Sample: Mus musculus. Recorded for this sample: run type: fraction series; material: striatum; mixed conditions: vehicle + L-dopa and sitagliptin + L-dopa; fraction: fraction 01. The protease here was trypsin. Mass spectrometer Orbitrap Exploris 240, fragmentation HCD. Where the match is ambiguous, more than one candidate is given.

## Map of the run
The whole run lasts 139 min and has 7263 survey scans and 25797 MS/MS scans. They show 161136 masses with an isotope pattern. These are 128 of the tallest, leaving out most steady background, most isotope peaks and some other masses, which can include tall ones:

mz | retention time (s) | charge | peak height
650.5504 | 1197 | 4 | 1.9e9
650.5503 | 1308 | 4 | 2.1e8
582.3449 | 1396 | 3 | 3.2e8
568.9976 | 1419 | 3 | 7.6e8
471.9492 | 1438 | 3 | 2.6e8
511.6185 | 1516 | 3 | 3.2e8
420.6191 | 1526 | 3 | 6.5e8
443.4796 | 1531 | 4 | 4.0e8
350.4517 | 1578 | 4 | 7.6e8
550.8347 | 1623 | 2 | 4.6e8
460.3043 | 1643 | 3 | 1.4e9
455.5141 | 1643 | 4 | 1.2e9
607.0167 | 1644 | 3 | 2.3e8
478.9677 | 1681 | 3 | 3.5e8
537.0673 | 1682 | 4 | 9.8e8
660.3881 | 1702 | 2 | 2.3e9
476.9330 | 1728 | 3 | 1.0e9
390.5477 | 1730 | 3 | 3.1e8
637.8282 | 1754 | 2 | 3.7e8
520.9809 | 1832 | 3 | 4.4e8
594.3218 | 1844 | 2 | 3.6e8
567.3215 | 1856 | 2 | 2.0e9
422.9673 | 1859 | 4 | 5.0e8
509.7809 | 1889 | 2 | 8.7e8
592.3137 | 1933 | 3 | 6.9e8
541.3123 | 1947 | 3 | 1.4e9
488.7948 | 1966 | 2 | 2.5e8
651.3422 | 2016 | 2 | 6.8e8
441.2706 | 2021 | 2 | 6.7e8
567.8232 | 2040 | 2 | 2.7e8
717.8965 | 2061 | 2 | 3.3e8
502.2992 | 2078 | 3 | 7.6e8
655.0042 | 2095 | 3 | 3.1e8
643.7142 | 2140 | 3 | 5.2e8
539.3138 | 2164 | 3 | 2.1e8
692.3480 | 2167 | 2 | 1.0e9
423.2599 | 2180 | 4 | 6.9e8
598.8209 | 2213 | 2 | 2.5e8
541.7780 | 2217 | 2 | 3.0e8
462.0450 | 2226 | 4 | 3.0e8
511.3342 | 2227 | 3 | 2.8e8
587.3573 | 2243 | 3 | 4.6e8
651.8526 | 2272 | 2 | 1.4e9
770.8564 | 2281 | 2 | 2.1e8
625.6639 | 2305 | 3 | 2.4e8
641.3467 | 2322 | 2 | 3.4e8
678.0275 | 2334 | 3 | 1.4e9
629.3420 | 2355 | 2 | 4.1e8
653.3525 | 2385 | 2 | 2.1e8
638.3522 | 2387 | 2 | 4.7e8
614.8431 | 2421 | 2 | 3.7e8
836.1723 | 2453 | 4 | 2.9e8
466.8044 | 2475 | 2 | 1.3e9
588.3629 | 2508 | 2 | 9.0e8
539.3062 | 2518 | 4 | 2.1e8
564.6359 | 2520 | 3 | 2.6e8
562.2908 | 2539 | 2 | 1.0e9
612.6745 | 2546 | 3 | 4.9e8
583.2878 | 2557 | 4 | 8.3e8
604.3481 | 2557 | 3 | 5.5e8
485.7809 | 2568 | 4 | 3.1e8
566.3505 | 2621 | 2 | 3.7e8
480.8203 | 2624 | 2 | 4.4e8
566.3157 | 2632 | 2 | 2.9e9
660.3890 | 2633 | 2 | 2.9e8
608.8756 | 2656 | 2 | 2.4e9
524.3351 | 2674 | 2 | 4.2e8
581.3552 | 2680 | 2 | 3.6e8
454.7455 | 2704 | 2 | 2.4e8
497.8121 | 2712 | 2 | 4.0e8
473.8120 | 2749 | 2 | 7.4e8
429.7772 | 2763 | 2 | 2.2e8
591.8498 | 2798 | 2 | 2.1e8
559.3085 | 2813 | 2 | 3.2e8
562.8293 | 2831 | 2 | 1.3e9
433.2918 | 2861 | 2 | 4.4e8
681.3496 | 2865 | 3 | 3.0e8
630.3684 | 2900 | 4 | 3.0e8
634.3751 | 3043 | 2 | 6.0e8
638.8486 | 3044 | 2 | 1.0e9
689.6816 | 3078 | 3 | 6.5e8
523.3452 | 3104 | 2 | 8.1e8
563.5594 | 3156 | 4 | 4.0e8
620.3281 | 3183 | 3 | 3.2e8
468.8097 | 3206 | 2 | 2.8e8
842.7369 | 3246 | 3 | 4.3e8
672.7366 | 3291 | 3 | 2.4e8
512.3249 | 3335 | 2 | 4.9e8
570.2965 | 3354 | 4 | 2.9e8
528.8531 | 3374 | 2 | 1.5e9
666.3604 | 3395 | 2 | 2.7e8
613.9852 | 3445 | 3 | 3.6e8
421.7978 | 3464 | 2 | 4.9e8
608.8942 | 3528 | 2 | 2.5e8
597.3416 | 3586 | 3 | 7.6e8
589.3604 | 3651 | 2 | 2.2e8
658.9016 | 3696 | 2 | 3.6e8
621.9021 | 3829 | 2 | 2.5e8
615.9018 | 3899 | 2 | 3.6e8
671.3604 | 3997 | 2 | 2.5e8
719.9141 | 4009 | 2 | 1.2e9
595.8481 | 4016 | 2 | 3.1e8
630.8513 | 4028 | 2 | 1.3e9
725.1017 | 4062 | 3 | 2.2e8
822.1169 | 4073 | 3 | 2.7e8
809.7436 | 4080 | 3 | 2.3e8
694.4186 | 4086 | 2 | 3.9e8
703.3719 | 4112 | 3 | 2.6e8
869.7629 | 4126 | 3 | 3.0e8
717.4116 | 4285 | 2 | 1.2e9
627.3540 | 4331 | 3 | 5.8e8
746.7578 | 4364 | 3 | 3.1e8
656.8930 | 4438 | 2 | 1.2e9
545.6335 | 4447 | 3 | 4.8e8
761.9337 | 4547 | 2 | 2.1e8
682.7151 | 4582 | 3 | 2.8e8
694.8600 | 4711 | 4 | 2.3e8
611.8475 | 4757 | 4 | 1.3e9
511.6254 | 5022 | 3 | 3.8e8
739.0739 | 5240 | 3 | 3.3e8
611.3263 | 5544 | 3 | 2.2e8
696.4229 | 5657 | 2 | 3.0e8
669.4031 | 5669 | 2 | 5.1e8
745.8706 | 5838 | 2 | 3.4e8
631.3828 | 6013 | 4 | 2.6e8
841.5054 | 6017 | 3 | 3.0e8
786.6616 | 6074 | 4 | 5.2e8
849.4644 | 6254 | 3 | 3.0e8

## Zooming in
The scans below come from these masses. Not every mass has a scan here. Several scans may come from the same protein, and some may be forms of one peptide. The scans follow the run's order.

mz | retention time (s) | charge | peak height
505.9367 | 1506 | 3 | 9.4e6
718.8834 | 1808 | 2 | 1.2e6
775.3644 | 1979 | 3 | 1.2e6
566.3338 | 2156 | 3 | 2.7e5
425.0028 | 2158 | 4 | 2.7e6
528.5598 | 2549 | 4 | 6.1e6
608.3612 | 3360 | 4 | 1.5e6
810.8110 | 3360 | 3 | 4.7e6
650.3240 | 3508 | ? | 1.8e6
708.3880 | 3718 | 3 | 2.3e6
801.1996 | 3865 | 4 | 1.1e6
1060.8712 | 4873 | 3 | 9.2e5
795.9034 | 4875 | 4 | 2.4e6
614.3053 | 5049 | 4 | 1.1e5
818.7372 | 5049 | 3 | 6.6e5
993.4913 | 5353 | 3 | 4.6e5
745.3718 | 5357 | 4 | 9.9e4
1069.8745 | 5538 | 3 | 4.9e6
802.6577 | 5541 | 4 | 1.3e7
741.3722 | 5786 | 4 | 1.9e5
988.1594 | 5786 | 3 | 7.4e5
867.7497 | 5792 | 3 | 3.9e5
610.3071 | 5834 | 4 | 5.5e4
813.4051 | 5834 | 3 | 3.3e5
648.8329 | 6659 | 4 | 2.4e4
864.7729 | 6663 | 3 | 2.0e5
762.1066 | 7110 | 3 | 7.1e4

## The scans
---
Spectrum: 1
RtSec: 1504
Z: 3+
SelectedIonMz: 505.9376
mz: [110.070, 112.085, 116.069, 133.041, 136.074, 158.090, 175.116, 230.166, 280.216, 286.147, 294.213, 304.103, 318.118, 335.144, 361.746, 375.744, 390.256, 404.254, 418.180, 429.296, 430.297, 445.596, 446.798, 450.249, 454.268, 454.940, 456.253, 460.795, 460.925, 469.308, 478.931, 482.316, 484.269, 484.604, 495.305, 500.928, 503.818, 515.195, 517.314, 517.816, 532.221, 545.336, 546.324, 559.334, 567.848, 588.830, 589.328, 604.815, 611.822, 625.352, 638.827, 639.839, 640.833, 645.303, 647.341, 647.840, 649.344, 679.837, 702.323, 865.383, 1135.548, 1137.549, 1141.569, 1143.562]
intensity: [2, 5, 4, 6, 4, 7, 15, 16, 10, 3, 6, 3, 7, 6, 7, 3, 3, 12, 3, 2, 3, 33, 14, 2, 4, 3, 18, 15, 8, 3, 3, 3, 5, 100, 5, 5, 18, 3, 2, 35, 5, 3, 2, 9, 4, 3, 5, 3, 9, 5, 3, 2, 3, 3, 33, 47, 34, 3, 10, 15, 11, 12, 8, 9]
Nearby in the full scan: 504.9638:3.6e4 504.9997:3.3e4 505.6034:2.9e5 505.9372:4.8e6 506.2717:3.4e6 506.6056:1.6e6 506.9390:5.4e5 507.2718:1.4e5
Potential peptides: {"(tmt)-K(tmt)YGLNM(ox)C(cam)R": "very strong, 99%"}
Source protein: Small ribosomal subunit protein uS14 (Rps29, P62274)
Marked peaks:
- 175.12: y1
- 335.14: y2
- 294.21: b1++
- 375.74: b2++
- 404.25: b3++
- 460.80: b4++
- 517.82: b5++
- 158.09: y1-NH3
- 318.12: y2-NH3
- 418.18: y3-CH4SO
- 532.22: y4-CH4SO
- 645.30: y5-CH4SO
- 702.32: y6-CH4SO
- 865.38: y7-CH4SO
- 484.60: prec-CH4SO+++
- 112.09: imm. R-NH3
- 133.04: imm. C(cam)
- 136.07: imm. Y
- 230.17: intact tag

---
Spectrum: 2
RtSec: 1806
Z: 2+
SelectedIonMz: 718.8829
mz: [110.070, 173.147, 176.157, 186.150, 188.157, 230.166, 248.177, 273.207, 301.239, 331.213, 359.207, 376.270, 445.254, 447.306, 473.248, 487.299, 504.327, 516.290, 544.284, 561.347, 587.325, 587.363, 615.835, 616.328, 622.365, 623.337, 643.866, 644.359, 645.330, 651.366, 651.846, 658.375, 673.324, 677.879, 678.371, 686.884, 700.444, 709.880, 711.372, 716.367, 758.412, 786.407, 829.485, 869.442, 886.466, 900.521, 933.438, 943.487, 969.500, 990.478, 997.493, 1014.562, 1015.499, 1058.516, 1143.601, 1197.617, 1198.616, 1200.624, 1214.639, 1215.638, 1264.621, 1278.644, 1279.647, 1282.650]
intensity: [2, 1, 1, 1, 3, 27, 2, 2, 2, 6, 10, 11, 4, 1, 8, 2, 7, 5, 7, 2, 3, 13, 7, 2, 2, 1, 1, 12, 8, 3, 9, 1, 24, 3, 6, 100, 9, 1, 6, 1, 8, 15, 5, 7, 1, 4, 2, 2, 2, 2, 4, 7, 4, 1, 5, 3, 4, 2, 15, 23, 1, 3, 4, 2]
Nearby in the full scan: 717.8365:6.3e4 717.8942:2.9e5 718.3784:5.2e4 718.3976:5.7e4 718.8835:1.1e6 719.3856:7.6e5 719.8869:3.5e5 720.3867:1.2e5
Potential peptides: {"(tmt)-ENAELM(ox)QK(tmt)": "very strong, 99%"}
Source protein: Transport and Golgi organization protein 1 homolog (Mia3, Q8BI84)
Marked peaks:
- 376.27: y1
- 504.33: y2
- 651.37: y3
- 359.21: b1
- 473.25: b2
- 544.28: b3
- 673.32: b4
- 786.41: b5
- 933.44: b6
- 487.30: y2-NH3
- 587.36: y3-CH4SO
- 700.44: y4-CH4SO
- 829.49: y5-CH4SO
- 900.52: y6-CH4SO
- 1014.56: y7-CH4SO
- 869.44: b6-CH4SO
- 997.49: b7-CH4SO
- 331.21: a1
- 445.25: a2
- 516.29: a3
- 645.33: a4
- 758.41: a5
- 686.88: prec-CH4SO++
- 709.88: prec-H2O++
- 230.17: intact tag

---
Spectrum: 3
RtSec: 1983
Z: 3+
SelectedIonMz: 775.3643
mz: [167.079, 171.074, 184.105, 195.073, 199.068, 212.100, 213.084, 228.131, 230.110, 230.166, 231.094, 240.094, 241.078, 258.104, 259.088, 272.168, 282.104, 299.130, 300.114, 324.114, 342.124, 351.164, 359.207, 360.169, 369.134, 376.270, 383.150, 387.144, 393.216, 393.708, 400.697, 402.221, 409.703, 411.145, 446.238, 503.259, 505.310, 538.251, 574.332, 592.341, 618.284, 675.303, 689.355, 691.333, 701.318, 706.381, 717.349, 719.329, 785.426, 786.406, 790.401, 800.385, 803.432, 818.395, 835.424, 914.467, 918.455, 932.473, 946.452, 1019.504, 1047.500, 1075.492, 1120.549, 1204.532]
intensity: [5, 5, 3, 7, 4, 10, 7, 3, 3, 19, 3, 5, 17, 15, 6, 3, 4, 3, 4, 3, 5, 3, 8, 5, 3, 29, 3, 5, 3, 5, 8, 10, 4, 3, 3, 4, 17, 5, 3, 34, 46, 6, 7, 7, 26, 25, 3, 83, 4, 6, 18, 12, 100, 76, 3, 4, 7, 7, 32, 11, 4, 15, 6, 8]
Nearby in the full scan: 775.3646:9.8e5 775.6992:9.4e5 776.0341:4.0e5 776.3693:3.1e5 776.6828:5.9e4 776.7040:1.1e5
Potential peptides: {"(tmt)-ESGDTVQEETSEPNSEK(tmt)": "very strong, 99%"}
Source protein: p21-activated protein kinase-interacting protein 1 (Pak1ip1, Q9DCE5)
Marked peaks:
- 376.27: y1
- 505.31: y2
- 592.34: y3
- 706.38: y4
- 803.43: y5
- 402.22: y5++
- 932.47: y6
- 1019.50: y7
- 1120.55: y8
- 359.21: b1
- 446.24: b2
- 503.26: b3
- 618.28: b4
- 719.33: b5
- 818.40: b6
- 946.45: b7
- 1075.49: b8
- 1204.53: b9
- 574.33: y3-H2O
- 689.36: y4-NH3
- 785.43: y5-H2O
- 786.41: y5-NH3
- 393.22: y5-H2O++
- 393.71: y5-NH3++
- 914.47: y6-H2O
- 701.32: b5-H2O
- 800.39: b6-H2O
- 691.33: a5
- 790.40: a6
- 918.46: a7
- 1047.50: a8
- 184.11: internal PN-CO
- 212.10: internal PN
- 213.08: internal ET-H2O
- 228.13: internal VQ
- 230.11: internal QE-CO
- 231.09: internal ET
- 240.09: internal QE-H2O
- 241.08: internal EE-H2O
- 258.10: internal QE
- 259.09: internal EE
- 299.13: internal PNS
- 369.13: internal QEE-H2O
- 387.14: internal QEE
- 230.17: intact tag

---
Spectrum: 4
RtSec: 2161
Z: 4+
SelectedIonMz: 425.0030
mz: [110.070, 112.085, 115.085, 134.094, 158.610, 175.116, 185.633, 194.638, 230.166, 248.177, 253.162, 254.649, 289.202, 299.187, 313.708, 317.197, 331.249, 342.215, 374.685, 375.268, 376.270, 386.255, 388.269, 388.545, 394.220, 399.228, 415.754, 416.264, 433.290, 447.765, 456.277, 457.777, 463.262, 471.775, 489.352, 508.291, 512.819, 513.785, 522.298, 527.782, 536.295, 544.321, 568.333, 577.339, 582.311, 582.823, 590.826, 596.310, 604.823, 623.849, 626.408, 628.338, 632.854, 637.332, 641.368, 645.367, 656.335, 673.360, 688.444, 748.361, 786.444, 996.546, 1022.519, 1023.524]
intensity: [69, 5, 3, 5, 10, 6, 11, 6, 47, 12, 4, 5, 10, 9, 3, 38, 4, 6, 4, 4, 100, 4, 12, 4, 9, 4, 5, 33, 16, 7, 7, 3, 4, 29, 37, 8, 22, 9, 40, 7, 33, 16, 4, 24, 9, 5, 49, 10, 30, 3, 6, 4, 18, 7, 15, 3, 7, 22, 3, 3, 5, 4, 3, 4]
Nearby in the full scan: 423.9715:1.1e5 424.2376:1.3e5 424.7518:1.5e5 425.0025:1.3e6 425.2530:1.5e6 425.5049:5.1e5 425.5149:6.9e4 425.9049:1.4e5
Potential peptides: {"(tmt)-SVQEIREHLK(tmt)": "very strong, 99%"}
Source protein: G-protein coupled receptor-associated sorting protein 2 (Gprasp2, Q8BUY8)
Marked peaks:
- 376.27: y1
- 489.35: y2
- 626.41: y3
- 313.71: y3++
- 456.28: y5++
- 512.82: y6++
- 342.22: y6+++
- 577.34: y7++
- 641.37: y8++
- 317.20: b1
- 416.26: b2
- 544.32: b3
- 673.36: b4
- 786.44: b5
- 471.78: b6++
- 536.30: b7++
- 604.82: b8++
- 447.77: y5-NH3++
- 568.33: y7-H2O++
- 632.85: y8-NH3++
- 656.34: b4-NH3
- 463.26: b6-NH3++
- 527.78: b7-NH3++
- 596.31: b8-NH3++
- 289.20: a1
- 388.27: a2
- 645.37: a4
- 399.23: internal EIR
- 110.07: imm. H
- 112.09: imm. R-NH3
- 230.17: intact tag

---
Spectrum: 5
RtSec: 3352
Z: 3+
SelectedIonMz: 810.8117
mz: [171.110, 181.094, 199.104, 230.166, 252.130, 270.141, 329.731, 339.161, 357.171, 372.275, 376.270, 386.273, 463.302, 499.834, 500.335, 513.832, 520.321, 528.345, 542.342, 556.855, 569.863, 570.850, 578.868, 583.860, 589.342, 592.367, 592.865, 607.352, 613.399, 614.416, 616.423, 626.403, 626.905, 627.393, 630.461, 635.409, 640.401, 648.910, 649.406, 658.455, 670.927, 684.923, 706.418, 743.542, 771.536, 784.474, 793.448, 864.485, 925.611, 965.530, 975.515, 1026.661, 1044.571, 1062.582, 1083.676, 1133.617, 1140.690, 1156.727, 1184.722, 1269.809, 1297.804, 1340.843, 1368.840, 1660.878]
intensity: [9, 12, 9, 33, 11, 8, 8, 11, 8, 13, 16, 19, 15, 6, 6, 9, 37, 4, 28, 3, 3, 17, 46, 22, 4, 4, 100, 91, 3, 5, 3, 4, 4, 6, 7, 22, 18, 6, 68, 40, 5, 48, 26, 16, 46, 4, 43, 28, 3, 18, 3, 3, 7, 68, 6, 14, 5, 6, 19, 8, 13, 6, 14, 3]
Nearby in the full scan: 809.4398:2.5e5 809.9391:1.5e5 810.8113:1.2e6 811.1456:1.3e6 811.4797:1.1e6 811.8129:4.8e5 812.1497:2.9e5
Potential peptides: {"(tmt)-AK(tmt)IPGTGTLAPTASVSGSK(tmt)": "very strong, 99%"}
Source protein: Reticulon-2 (Rtn2, O70622)
Marked peaks:
- 376.27: y1
- 463.30: y2
- 520.32: y3
- 607.35: y4
- 706.42: y5
- 793.45: y6
- 864.49: y7
- 965.53: y8
- 1062.58: y9
- 1133.62: y10
- 658.46: b2
- 329.73: b2++
- 771.54: b3
- 386.27: b3++
- 925.61: b5
- 1026.66: b6
- 513.83: b6++
- 1083.68: b7
- 542.34: b7++
- 1184.72: b8
- 592.87: b8++
- 1297.80: b9
- 649.41: b9++
- 1368.84: b10
- 684.92: b10++
- 589.34: y4-H2O
- 1044.57: y9-H2O
- 583.86: b8-H2O++
- 640.40: b9-H2O++
- 630.46: a2
- 743.54: a3
- 1156.73: a8
- 1269.81: a9
- 1340.84: a10
- 171.11: internal PT-CO
- 181.09: internal PT-H2O
- 199.10: internal PT
- 252.13: internal APT-H2O
- 270.14: internal APT
- 357.17: internal PTAS
- 230.17: intact tag

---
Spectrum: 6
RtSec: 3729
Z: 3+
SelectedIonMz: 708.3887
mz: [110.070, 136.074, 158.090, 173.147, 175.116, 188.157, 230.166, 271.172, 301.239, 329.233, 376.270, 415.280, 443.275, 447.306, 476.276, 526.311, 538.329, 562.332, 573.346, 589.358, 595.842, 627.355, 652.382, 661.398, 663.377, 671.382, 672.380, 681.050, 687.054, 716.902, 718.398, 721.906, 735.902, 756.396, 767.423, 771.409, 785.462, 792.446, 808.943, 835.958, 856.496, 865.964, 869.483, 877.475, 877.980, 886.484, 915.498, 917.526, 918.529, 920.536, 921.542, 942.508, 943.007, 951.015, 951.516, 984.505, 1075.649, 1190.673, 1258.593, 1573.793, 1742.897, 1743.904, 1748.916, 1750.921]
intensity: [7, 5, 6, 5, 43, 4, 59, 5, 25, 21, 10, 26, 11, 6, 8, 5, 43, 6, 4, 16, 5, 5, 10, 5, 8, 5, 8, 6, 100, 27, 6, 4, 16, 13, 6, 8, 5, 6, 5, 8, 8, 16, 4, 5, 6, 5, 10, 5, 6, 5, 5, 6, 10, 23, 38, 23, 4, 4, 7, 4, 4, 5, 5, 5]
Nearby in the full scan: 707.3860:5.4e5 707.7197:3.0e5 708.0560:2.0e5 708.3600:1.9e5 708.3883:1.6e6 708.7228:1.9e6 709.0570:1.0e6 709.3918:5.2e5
Potential peptides: {"(tmt)-VNM(ox)TELDK(tmt)EISTLR": "very strong, 99%"}
Source protein: Disheveled-associated activator of morphogenesis 1 (Daam1, Q8BPM0)
Marked peaks:
- 175.12: y1
- 476.28: y4
- 589.36: y5
- 718.40: y6
- 1075.65: y7
- 538.33: y7++
- 1190.67: y8
- 595.84: y8++
- 652.38: y9++
- 716.90: y10++
- 767.42: y11++
- 329.23: b1
- 443.28: b2
- 158.09: y1-NH3
- 271.17: y2-NH3
- 526.31: b3-CH4SO
- 627.36: b4-CH4SO
- 756.40: b5-CH4SO
- 869.48: b6-CH4SO
- 984.51: b7-CH4SO
- 301.24: a1
- 415.28: a2
- 687.05: prec-CH4SO+++
- 230.17: intact tag
Likely also present: (tmt)-ALGGVGTAPAGGPASAVDAK(tmt), 3+, precursor 709.06. Ions: y1 376.27, y2 447.31, y3 562.33, y4 661.40, b7 785.46, b8 856.50

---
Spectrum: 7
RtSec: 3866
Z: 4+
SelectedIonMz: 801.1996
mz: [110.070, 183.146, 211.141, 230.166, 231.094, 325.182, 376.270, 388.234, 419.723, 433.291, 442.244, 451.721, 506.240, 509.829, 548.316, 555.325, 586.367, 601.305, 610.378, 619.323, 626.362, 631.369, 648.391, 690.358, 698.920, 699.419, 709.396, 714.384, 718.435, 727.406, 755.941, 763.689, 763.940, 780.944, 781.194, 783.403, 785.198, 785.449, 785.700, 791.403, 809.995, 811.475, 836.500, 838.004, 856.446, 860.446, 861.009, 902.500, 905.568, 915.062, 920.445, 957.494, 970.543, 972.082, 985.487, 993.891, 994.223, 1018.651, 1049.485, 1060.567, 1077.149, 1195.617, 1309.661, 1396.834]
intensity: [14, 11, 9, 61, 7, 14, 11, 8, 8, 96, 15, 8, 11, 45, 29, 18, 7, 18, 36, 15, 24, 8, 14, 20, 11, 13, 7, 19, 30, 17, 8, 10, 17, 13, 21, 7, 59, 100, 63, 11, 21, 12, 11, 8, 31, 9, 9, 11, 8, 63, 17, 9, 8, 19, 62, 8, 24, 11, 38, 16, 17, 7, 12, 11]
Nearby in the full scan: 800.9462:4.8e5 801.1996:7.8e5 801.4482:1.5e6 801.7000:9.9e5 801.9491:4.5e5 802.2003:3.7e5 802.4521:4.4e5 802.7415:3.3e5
Potential peptides: {"(tmt)-M(ox)EIATEEPLNPIK(tmt)QDIK(tmt)N(deam)GK(tmt)": "very strong, 99%"}
Source protein: Inorganic pyrophosphatase 2, mitochondrial (Ppa2, Q91VM9)
Marked peaks:
- 376.27: y1
- 433.29: y2
- 548.32: y3
- 905.57: y4
- 1018.65: y5
- 509.83: y5++
- 631.37: y7++
- 810.00: y8++
- 915.06: y10++
- 610.38: y10+++
- 972.08: y11++
- 648.39: y11+++
- 1077.15: y13++
- 718.44: y13+++
- 506.24: b2
- 619.32: b3
- 690.36: b4
- 791.40: b5
- 920.45: b6
- 1049.49: b7
- 442.24: b2-CH4SO
- 555.33: b3-CH4SO
- 626.36: b4-CH4SO
- 727.41: b5-CH4SO
- 856.45: b6-CH4SO
- 985.49: b7-CH4SO
- 1195.62: b9-CH4SO
- 1309.66: b10-CH4SO
- 785.20: prec-CH4SO++++
- 325.18: internal PLN
- 586.37: internal DIK(tmt)
- 811.48: internal PIK(tmt)QD
- 230.17: intact tag
- 785.45: prec-CH4SO++++ M+1
- 785.70: prec-CH4SO++++ M+2

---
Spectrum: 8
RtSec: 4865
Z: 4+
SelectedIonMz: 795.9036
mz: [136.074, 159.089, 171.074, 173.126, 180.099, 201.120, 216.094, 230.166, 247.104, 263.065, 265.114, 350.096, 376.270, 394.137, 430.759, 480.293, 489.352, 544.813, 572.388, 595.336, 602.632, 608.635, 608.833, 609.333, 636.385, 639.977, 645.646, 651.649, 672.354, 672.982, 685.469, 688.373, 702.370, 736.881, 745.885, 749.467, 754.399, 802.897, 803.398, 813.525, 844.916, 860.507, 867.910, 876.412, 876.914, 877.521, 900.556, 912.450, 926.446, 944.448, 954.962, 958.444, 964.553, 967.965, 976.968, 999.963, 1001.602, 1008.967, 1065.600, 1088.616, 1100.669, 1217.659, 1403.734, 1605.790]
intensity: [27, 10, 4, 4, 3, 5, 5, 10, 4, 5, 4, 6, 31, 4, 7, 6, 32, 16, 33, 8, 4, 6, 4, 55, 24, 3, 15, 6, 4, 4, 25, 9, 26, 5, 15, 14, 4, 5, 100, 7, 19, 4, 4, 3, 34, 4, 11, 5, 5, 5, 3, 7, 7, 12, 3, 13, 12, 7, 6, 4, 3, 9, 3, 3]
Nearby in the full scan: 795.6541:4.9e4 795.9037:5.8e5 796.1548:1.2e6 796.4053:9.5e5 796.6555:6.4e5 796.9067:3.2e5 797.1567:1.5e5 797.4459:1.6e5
Potential peptides: {"(tmt)-GK(tmt)SEVEEWSDM(ox)YTVTSQLM(ox)LK(tmt)": "very strong, 99%"}
Source protein: Cell adhesion molecule 1 (Cadm1, Q8R5M8)
Marked peaks:
- 376.27: y1
- 489.35: y2
- 636.39: y3
- 749.47: y4
- 877.52: y5
- 964.55: y6
- 1065.60: y7
- 860.51: b4
- 430.76: b4++
- 480.29: b5++
- 1088.62: b6
- 544.81: b6++
- 1217.66: b7
- 609.33: b7++
- 1403.73: b8
- 702.37: b8++
- 745.89: b9++
- 1605.79: b10
- 803.40: b10++
- 876.91: b11++
- 958.44: b12++
- 1008.97: b13++
- 572.39: y3-CH4SO
- 685.47: y4-CH4SO
- 813.53: y5-CH4SO
- 900.56: y6-CH4SO
- 1001.60: y7-CH4SO
- 1100.67: y8-CH4SO
- 736.88: b9-H2O++
- 867.91: b11-H2O++
- 999.96: b13-H2O++
- 173.13: internal TV-CO
- 201.12: internal TV
- 216.09: internal SQ
- 247.10: internal YT-H2O
- 263.07: internal DM(ox)
- 265.11: internal YT
- 350.10: internal SDM(ox)
- 136.07: imm. Y
- 159.09: imm. W
- 230.17: intact tag

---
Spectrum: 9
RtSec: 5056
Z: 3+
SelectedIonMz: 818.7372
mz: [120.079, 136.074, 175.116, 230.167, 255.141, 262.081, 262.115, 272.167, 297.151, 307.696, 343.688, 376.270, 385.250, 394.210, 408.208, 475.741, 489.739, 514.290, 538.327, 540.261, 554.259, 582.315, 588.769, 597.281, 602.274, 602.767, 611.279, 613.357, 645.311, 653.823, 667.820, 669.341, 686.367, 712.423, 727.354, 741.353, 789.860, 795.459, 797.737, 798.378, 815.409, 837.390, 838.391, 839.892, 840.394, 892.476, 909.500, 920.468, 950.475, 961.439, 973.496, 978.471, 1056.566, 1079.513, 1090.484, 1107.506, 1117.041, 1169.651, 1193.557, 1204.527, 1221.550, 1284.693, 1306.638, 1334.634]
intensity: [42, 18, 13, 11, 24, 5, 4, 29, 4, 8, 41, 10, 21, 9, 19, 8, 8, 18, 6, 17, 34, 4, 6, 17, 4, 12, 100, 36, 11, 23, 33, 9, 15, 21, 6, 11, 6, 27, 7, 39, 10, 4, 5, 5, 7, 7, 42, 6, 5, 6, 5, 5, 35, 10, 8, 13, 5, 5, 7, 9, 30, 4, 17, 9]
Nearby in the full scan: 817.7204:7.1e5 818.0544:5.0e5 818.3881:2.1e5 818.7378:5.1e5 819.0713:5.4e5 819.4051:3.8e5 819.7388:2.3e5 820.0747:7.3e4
Potential peptides: {"(tmt)-ARNDEYENLFNM(ox)VVEIPR": "very strong, 99%"}
Source protein: Inorganic pyrophosphatase 2, mitochondrial (Ppa2, Q91VM9)
Marked peaks:
- 175.12: y1
- 272.17: y2
- 385.25: y3
- 514.29: y4
- 613.36: y5
- 712.42: y6
- 973.50: y8
- 686.37: b4
- 343.69: b4++
- 815.41: b5
- 408.21: b5++
- 978.47: b6
- 489.74: b6++
- 1107.51: b7
- 554.26: b7++
- 1221.55: b8
- 611.28: b8++
- 1334.63: b9
- 667.82: b9++
- 741.35: b10++
- 798.38: b11++
- 255.14: y2-NH3
- 795.46: y7-CH4SO
- 909.50: y8-CH4SO
- 1056.57: y9-CH4SO
- 1169.65: y10-CH4SO
- 669.34: b4-NH3
- 961.44: b6-NH3
- 1090.48: b7-NH3
- 1204.53: b8-NH3
- 602.27: b8-H2O++
- 602.77: b8-NH3++
- 789.86: b11-NH3++
- 950.48: a6
- 1079.51: a7
- 1193.56: a8
- 1306.64: a9
- 262.08: internal NM(ox)
- 262.12: internal FN
- 120.08: imm. F
- 136.07: imm. Y
- 230.17: intact tag

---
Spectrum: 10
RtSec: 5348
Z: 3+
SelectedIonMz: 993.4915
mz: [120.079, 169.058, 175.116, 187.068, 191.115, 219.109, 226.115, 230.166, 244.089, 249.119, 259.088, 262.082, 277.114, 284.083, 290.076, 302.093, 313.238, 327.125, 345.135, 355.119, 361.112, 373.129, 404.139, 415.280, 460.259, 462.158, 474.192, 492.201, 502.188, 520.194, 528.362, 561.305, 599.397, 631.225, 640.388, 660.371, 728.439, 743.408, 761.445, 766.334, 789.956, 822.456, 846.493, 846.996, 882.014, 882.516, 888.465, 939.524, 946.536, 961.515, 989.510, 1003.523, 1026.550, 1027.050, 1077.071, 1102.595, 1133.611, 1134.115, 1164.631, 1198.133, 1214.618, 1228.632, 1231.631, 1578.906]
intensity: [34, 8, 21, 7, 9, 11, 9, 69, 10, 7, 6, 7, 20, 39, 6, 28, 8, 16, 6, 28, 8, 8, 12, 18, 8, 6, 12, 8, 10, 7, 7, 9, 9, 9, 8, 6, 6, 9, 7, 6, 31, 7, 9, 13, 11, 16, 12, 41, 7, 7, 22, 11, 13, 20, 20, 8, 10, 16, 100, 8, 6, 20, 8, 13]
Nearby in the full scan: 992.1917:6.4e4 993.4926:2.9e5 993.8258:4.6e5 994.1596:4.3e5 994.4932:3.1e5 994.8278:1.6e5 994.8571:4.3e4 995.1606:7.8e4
Potential peptides: {"EGDAFELTC(cam)EAIGK(tmt)PQPVM(ox)VTWVR": "strong, 90%"}
Source protein: Cell adhesion molecule 1 (Cadm1, Q8R5M8)
Marked peaks:
- 175.12: y1
- 460.26: y3
- 561.31: y4
- 660.37: y5
- 1003.52: y8
- 1228.63: y10
- 187.07: b2
- 302.09: b3
- 373.13: b4
- 520.19: b5
- 743.41: y6-CH4SO
- 888.47: y7-H2O
- 939.52: y8-CH4SO
- 1164.63: y10-CH4SO
- 1578.91: y12-CH4SO
- 169.06: b2-H2O
- 284.08: b3-H2O
- 355.12: b4-H2O
- 502.19: b5-H2O
- 631.23: b6-H2O
- 345.14: a4
- 492.20: a5
- 244.09: internal GDA
- 361.11: internal C(cam)EA
- 462.16: internal TC(cam)EA
- 474.19: internal C(cam)EAI
- 528.36: internal IGK(tmt)
- 599.40: internal AIGK(tmt)
- 640.39: internal GK(tmt)PQ
- 120.08: imm. F
- 230.17: intact tag

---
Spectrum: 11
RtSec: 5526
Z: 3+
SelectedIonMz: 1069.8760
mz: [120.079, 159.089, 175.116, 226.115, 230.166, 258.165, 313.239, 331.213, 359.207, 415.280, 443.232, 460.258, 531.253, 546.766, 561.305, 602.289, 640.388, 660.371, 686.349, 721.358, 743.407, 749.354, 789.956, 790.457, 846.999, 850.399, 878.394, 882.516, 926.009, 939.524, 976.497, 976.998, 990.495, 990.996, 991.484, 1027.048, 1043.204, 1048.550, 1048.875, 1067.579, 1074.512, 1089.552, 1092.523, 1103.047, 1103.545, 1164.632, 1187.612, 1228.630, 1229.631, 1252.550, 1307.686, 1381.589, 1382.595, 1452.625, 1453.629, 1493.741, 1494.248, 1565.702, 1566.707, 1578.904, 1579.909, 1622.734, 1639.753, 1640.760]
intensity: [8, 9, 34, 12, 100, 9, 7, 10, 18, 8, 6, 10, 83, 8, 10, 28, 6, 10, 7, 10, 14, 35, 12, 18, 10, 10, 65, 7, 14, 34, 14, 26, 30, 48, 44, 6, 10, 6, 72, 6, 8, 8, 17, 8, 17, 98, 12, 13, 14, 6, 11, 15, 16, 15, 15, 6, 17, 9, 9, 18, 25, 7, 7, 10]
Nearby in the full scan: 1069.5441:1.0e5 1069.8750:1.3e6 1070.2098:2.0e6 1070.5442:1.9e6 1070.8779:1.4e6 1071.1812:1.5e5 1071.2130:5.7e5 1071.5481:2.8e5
Relative to scan 10, the neutral mass is about 229.15 Da heavier. Shared peaks include that scan's y1, y3, y4, y5 and y10. Shifted by that mass: that scan's b3 to 531.25, b4 to 602.29, b5 to 749.35.
Potential peptides: {"(tmt)-EGDAFELTC(cam)EAIGK(tmt)PQPVM(ox)VTWVR": "very strong, 99%"}
Source protein: Cell adhesion molecule 1 (Cadm1, Q8R5M8)
Marked peaks:
- 175.12: y1
- 460.26: y3
- 561.31: y4
- 660.37: y5
- 1228.63: y10
- 359.21: b1
- 531.25: b3
- 602.29: b4
- 749.35: b5
- 878.39: b6
- 991.48: b7
- 1092.52: b8
- 1252.55: b9
- 1381.59: b10
- 1452.63: b11
- 1565.70: b12
- 1622.73: b13
- 990.50: b14++
- 1103.05: b16++
- 443.23: y3-NH3
- 743.41: y6-CH4SO
- 939.52: y8-CH4SO
- 1067.58: y9-CH4SO
- 1164.63: y10-CH4SO
- 1578.90: y12-CH4SO
- 1074.51: b8-H2O
- 331.21: a1
- 721.36: a5
- 850.40: a6
- 640.39: internal GK(tmt)PQ
- 120.08: imm. F
- 159.09: imm. W
- 230.17: intact tag
- 991.00: b14++ M+1
- 1103.55: b16++ M+1
- 1229.63: y10 M+1
- 1382.60: b10 M+1
- 1453.63: b11 M+1
- 1566.71: b12 M+1
- 1579.91: y12-CH4SO M+1

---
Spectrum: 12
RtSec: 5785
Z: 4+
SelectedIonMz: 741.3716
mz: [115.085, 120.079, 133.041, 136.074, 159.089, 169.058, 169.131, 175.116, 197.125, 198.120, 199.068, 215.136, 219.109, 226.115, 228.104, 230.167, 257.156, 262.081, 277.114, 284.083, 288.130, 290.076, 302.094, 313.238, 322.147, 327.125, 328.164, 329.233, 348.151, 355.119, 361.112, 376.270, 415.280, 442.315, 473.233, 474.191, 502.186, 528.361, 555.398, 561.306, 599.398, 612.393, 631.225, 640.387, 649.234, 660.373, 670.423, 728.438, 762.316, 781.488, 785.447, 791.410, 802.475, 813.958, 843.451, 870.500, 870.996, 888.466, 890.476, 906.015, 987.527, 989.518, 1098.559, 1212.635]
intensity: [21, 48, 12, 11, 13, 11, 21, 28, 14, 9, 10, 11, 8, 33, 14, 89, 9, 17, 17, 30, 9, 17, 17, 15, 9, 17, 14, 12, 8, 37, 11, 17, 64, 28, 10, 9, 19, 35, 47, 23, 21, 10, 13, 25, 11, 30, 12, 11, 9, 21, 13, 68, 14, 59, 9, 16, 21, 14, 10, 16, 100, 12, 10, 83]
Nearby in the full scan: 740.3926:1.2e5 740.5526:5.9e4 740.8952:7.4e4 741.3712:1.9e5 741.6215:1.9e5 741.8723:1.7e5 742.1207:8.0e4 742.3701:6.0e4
Relative to scan 10, the neutral mass is about 16.00 Da lighter. Recurring here: scan 10's b3, y1, y4 and y5. Shifted by that mass: scan 10's y8 to 987.53, y10 to 1212.64.
Potential peptides: {"EGDAFELTC(cam)EAIGK(tmt)PQPVMVTWVR": "very strong, 99%"}
Source protein: Cell adhesion molecule 1 (Cadm1, Q8R5M8)
Marked peaks:
- 175.12: y1
- 561.31: y4
- 660.37: y5
- 791.41: y6
- 890.48: y7
- 987.53: y8
- 1212.64: y10
- 785.45: y11++
- 813.96: y12++
- 870.50: y13++
- 906.02: y14++
- 302.09: b3
- 649.23: b6
- 762.32: b7
- 257.16: y2-NH3
- 1098.56: y9-NH3
- 169.06: b2-H2O
- 284.08: b3-H2O
- 355.12: b4-H2O
- 502.19: b5-H2O
- 631.23: b6-H2O
- 169.13: internal PV-CO
- 197.13: internal PV
- 198.12: internal PQ-CO
- 215.14: internal LT
- 219.11: internal AF
- 226.12: internal PQ
- 262.08: internal TC(cam)
- 277.11: internal FE
- 288.13: internal TW
- 290.08: internal C(cam)E
- 328.16: internal PVM
- 348.15: internal AFE
- 361.11: internal C(cam)EA
- 415.28: internal GK(tmt)
- 474.19: internal C(cam)EAI
- 528.36: internal IGK(tmt)
- 599.40: internal AIGK(tmt)
- 640.39: internal GK(tmt)PQ
- 120.08: imm. F
- 133.04: imm. C(cam)
- 159.09: imm. W
- 230.17: intact tag
- 871.00: y13++ M+1

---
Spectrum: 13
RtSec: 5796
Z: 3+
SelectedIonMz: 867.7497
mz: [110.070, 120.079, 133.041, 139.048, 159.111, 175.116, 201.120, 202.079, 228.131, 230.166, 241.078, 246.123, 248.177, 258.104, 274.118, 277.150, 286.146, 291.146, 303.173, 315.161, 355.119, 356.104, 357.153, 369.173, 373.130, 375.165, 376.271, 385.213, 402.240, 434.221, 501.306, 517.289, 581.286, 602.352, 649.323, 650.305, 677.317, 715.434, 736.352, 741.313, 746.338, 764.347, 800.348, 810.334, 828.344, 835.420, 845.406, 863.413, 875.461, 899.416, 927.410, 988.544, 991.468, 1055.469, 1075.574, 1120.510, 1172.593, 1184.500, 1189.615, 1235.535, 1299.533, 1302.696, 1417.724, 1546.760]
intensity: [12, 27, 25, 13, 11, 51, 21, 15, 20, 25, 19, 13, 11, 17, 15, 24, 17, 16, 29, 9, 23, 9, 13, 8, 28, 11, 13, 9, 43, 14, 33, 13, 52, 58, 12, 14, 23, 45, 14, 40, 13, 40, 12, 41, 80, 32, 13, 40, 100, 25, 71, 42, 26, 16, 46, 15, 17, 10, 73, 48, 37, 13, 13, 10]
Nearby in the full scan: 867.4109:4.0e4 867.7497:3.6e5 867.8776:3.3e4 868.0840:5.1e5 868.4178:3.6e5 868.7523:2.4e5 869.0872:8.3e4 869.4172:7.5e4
Potential peptides: {"(tmt)-M(ox)GFC(cam)SVQEDINSLC(cam)LTVVQR": "very strong, 99%"}
Source protein: Hydroxymethylglutaryl-CoA synthase, mitochondrial (Hmgcs2, P54869)
Marked peaks:
- 175.12: y1
- 303.17: y2
- 402.24: y3
- 501.31: y4
- 602.35: y5
- 715.43: y6
- 875.46: y7
- 988.54: y8
- 1075.57: y9
- 1189.62: y10
- 1302.70: y11
- 1417.72: y12
- 1546.76: y13
- 434.22: b2
- 581.29: b3
- 741.31: b4
- 828.34: b5
- 927.41: b6
- 1055.47: b7
- 1184.50: b8
- 1299.53: b9
- 286.15: y2-NH3
- 385.21: y3-NH3
- 1172.59: y10-NH3
- 517.29: b3-CH4SO
- 677.32: b4-CH4SO
- 764.35: b5-CH4SO
- 810.33: b5-H2O
- 863.41: b6-CH4SO
- 991.47: b7-CH4SO
- 1120.51: b8-CH4SO
- 1235.54: b9-CH4SO
- 800.35: a5
- 899.42: a6
- 201.12: internal SL
- 202.08: internal NS
- 228.13: internal VQ
- 246.12: internal LC(cam)-CO
- 258.10: internal QE
- 274.12: internal LC(cam)
- 315.16: internal SVQ
- 355.12: internal QED-H2O
- 357.15: internal C(cam)LT-H2O
- 373.13: internal QED
- 375.17: internal C(cam)LT
- 120.08: imm. F
- 133.04: imm. C(cam)
- 230.17: intact tag

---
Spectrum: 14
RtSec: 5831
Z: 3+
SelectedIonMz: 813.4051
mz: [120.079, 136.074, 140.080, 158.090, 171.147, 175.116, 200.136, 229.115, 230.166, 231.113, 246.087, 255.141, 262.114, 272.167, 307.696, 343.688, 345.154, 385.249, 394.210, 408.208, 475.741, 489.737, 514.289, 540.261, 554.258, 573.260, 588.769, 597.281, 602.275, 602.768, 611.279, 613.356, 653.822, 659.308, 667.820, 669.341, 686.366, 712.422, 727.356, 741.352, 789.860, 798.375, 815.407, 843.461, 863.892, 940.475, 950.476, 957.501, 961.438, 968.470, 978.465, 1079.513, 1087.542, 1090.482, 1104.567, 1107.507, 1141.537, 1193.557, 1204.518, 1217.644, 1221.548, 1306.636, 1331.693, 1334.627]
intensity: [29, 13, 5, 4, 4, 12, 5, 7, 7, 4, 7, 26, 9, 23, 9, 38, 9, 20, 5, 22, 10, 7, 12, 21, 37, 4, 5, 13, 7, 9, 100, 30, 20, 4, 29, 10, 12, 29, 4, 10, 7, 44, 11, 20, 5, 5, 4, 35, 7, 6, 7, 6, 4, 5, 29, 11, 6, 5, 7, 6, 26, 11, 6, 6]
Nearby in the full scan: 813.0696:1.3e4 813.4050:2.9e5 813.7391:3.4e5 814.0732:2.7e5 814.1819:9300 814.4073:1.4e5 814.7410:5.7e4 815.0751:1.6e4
Relative to scan 9, this peptide measures about 16.00 Da lighter. Shared peaks include scan 9's b10++, b11++, y1, y2, y3, y4, y5 and y6. Moved by the same mass: that scan's y8 to 957.50.
Potential peptides: {"(tmt)-ARNDEYENLFNMVVEIPR": "very strong, 99%"}
Source protein: Inorganic pyrophosphatase 2, mitochondrial (Ppa2, Q91VM9)
Marked peaks:
- 175.12: y1
- 272.17: y2
- 385.25: y3
- 514.29: y4
- 613.36: y5
- 712.42: y6
- 843.46: y7
- 957.50: y8
- 1104.57: y9
- 1217.64: y10
- 1331.69: y11
- 686.37: b4
- 343.69: b4++
- 815.41: b5
- 408.21: b5++
- 978.47: b6
- 489.74: b6++
- 1107.51: b7
- 554.26: b7++
- 1221.55: b8
- 611.28: b8++
- 1334.63: b9
- 667.82: b9++
- 741.35: b10++
- 798.38: b11++
- 863.89: b12++
- 158.09: y1-NH3
- 255.14: y2-NH3
- 940.48: y8-NH3
- 1087.54: y9-NH3
- 669.34: b4-NH3
- 961.44: b6-NH3
- 1090.48: b7-NH3
- 1204.52: b8-NH3
- 602.28: b8-H2O++
- 602.77: b8-NH3++
- 659.31: b9-NH3++
- 789.86: b11-NH3++
- 950.48: a6
- 1079.51: a7
- 1193.56: a8
- 1306.64: a9
- 229.12: internal VE
- 231.11: internal MV
- 246.09: internal NM
- 262.11: internal FN
- 345.15: internal NMV
- 120.08: imm. F
- 136.07: imm. Y
- 230.17: intact tag

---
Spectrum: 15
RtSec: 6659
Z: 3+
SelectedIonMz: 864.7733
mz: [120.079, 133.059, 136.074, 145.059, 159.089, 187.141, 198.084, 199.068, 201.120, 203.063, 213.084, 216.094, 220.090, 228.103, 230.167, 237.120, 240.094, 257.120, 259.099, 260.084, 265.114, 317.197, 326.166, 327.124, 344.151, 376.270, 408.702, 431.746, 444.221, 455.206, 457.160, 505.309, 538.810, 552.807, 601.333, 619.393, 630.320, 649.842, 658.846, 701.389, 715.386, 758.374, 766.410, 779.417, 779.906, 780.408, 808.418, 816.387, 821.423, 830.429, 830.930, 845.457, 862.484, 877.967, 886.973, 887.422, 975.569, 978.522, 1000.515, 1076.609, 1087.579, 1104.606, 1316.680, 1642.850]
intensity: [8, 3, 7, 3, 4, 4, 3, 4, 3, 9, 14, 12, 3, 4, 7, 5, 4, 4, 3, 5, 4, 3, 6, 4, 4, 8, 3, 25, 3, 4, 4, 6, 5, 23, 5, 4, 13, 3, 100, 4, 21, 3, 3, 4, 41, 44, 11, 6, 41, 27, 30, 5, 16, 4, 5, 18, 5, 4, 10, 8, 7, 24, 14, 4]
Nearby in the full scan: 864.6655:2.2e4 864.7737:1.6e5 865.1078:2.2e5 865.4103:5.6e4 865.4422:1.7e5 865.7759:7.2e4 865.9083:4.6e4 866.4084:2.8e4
Potential peptides: {"(tmt)-FRTIDIEPDIETLLSQQSGNS": "very strong, 99%"}
Source protein: Glutathione peroxidase 1 (Gpx1, P11352)
Marked peaks:
- 220.09: y2
- 862.48: b5
- 431.75: b5++
- 975.57: b6
- 1104.61: b7
- 552.81: b7++
- 601.33: b8++
- 1316.68: b9
- 658.85: b9++
- 715.39: b10++
- 779.91: b11++
- 830.43: b12++
- 886.97: b13++
- 203.06: y2-NH3
- 259.10: y3-H2O
- 260.08: y3-NH3
- 845.46: b5-NH3
- 1087.58: b7-NH3
- 649.84: b9-H2O++
- 821.42: b12-H2O++
- 877.97: b13-H2O++
- 978.52: b15-NH3++
- 1076.61: a7
- 145.06: internal SG
- 198.08: internal SQ-H2O
- 201.12: internal LS
- 213.08: internal PD
- 216.09: internal SQ
- 257.12: internal QQ
- 326.17: internal PDI
- 344.15: internal SQQ
- 455.21: internal DIEP
- 120.08: imm. F
- 230.17: intact tag
- 780.41: b11++ M+1
- 830.93: b12++ M+1

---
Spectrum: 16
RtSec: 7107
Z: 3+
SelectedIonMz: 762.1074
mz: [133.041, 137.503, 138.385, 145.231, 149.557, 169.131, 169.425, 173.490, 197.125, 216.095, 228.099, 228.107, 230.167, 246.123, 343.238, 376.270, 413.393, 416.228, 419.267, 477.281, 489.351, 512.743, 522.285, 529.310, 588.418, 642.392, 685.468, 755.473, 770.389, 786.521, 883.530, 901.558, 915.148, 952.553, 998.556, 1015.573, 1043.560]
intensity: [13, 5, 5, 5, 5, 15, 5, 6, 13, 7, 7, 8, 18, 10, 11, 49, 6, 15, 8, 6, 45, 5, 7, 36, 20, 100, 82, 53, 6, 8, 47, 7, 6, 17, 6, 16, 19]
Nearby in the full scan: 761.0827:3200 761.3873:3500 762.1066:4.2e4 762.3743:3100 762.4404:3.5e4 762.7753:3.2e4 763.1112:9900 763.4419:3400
Potential peptides: {"(tmt)-GEILLQC(cam)LLDNTPVLK(tmt)": "very strong, 99%"}
Source protein: Centrosomal protein of 68 kDa (Cep68, Q8C0D9)
Marked peaks:
- 376.27: y1
- 489.35: y2
- 588.42: y3
- 685.47: y4
- 343.24: y4++
- 786.52: y5
- 1015.57: y7
- 416.23: b2
- 529.31: b3
- 642.39: b4
- 755.47: b5
- 883.53: b6
- 1043.56: b7
- 998.56: y7-NH3
- 169.13: internal PV-CO
- 197.13: internal PV
- 216.10: internal NT
- 133.04: imm. C(cam)
- 230.17: intact tag

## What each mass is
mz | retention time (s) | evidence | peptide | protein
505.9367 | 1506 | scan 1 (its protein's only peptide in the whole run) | (tmt)-K(tmt)YGLNM(ox)C(cam)R | Rps29 (rests on one peptide)
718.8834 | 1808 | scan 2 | (tmt)-ENAELM(ox)QK(tmt) | Mia3
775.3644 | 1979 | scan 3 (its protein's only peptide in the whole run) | (tmt)-ESGDTVQEETSEPNSEK(tmt) | Pak1ip1 (rests on one peptide)
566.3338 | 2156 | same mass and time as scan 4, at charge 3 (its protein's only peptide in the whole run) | (tmt)-SVQEIREHLK(tmt) | Gprasp2 (rests on one peptide)
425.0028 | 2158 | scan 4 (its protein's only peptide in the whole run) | (tmt)-SVQEIREHLK(tmt) | Gprasp2 (rests on one peptide)
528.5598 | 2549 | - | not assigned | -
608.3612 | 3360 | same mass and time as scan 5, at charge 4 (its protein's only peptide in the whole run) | (tmt)-AK(tmt)IPGTGTLAPTASVSGSK(tmt) | Rtn2 (rests on one peptide)
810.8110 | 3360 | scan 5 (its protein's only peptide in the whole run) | (tmt)-AK(tmt)IPGTGTLAPTASVSGSK(tmt) | Rtn2 (rests on one peptide)
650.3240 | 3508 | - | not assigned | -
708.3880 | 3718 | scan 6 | (tmt)-VNM(ox)TELDK(tmt)EISTLR | Daam1
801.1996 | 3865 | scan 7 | (tmt)-M(ox)EIATEEPLNPIK(tmt)QDIK(tmt)N(deam)GK(tmt) | Ppa2
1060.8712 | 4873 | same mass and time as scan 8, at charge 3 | (tmt)-GK(tmt)SEVEEWSDM(ox)YTVTSQLM(ox)LK(tmt) | Cadm1
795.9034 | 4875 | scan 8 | (tmt)-GK(tmt)SEVEEWSDM(ox)YTVTSQLM(ox)LK(tmt) | Cadm1
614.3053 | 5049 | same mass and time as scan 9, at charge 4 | (tmt)-ARNDEYENLFNM(ox)VVEIPR | Ppa2
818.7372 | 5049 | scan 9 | (tmt)-ARNDEYENLFNM(ox)VVEIPR | Ppa2
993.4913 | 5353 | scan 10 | EGDAFELTC(cam)EAIGK(tmt)PQPVM(ox)VTWVR | Cadm1
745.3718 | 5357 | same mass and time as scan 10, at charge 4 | EGDAFELTC(cam)EAIGK(tmt)PQPVM(ox)VTWVR | Cadm1
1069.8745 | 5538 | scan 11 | (tmt)-EGDAFELTC(cam)EAIGK(tmt)PQPVM(ox)VTWVR | Cadm1
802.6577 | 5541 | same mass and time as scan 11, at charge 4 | (tmt)-EGDAFELTC(cam)EAIGK(tmt)PQPVM(ox)VTWVR | Cadm1
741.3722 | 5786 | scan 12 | EGDAFELTC(cam)EAIGK(tmt)PQPVMVTWVR | Cadm1
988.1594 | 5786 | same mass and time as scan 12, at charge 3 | EGDAFELTC(cam)EAIGK(tmt)PQPVMVTWVR | Cadm1
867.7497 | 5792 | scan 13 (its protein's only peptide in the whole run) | (tmt)-M(ox)GFC(cam)SVQEDINSLC(cam)LTVVQR | Hmgcs2 (rests on one peptide)
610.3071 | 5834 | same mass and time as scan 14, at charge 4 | (tmt)-ARNDEYENLFNMVVEIPR | Ppa2
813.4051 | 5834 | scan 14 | (tmt)-ARNDEYENLFNMVVEIPR | Ppa2
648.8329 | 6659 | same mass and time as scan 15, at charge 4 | (tmt)-FRTIDIEPDIETLLSQQSGNS | Gpx1
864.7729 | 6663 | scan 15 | (tmt)-FRTIDIEPDIETLLSQQSGNS | Gpx1
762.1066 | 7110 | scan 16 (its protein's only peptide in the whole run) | (tmt)-GEILLQC(cam)LLDNTPVLK(tmt) | Cep68 (rests on one peptide)

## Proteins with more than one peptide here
- Scans 7, 9 and 14: 2 peptides of Inorganic pyrophosphatase 2, mitochondrial (Ppa2, Q91VM9). These scans cover residues 78-95 and 101-120 of its 330 residues.
- Scans 8, 10, 11 and 12: 2 peptides of Cell adhesion molecule 1 (Cadm1, Q8R5M8). These scans cover residues 191-211 and 262-285 of its 456 residues.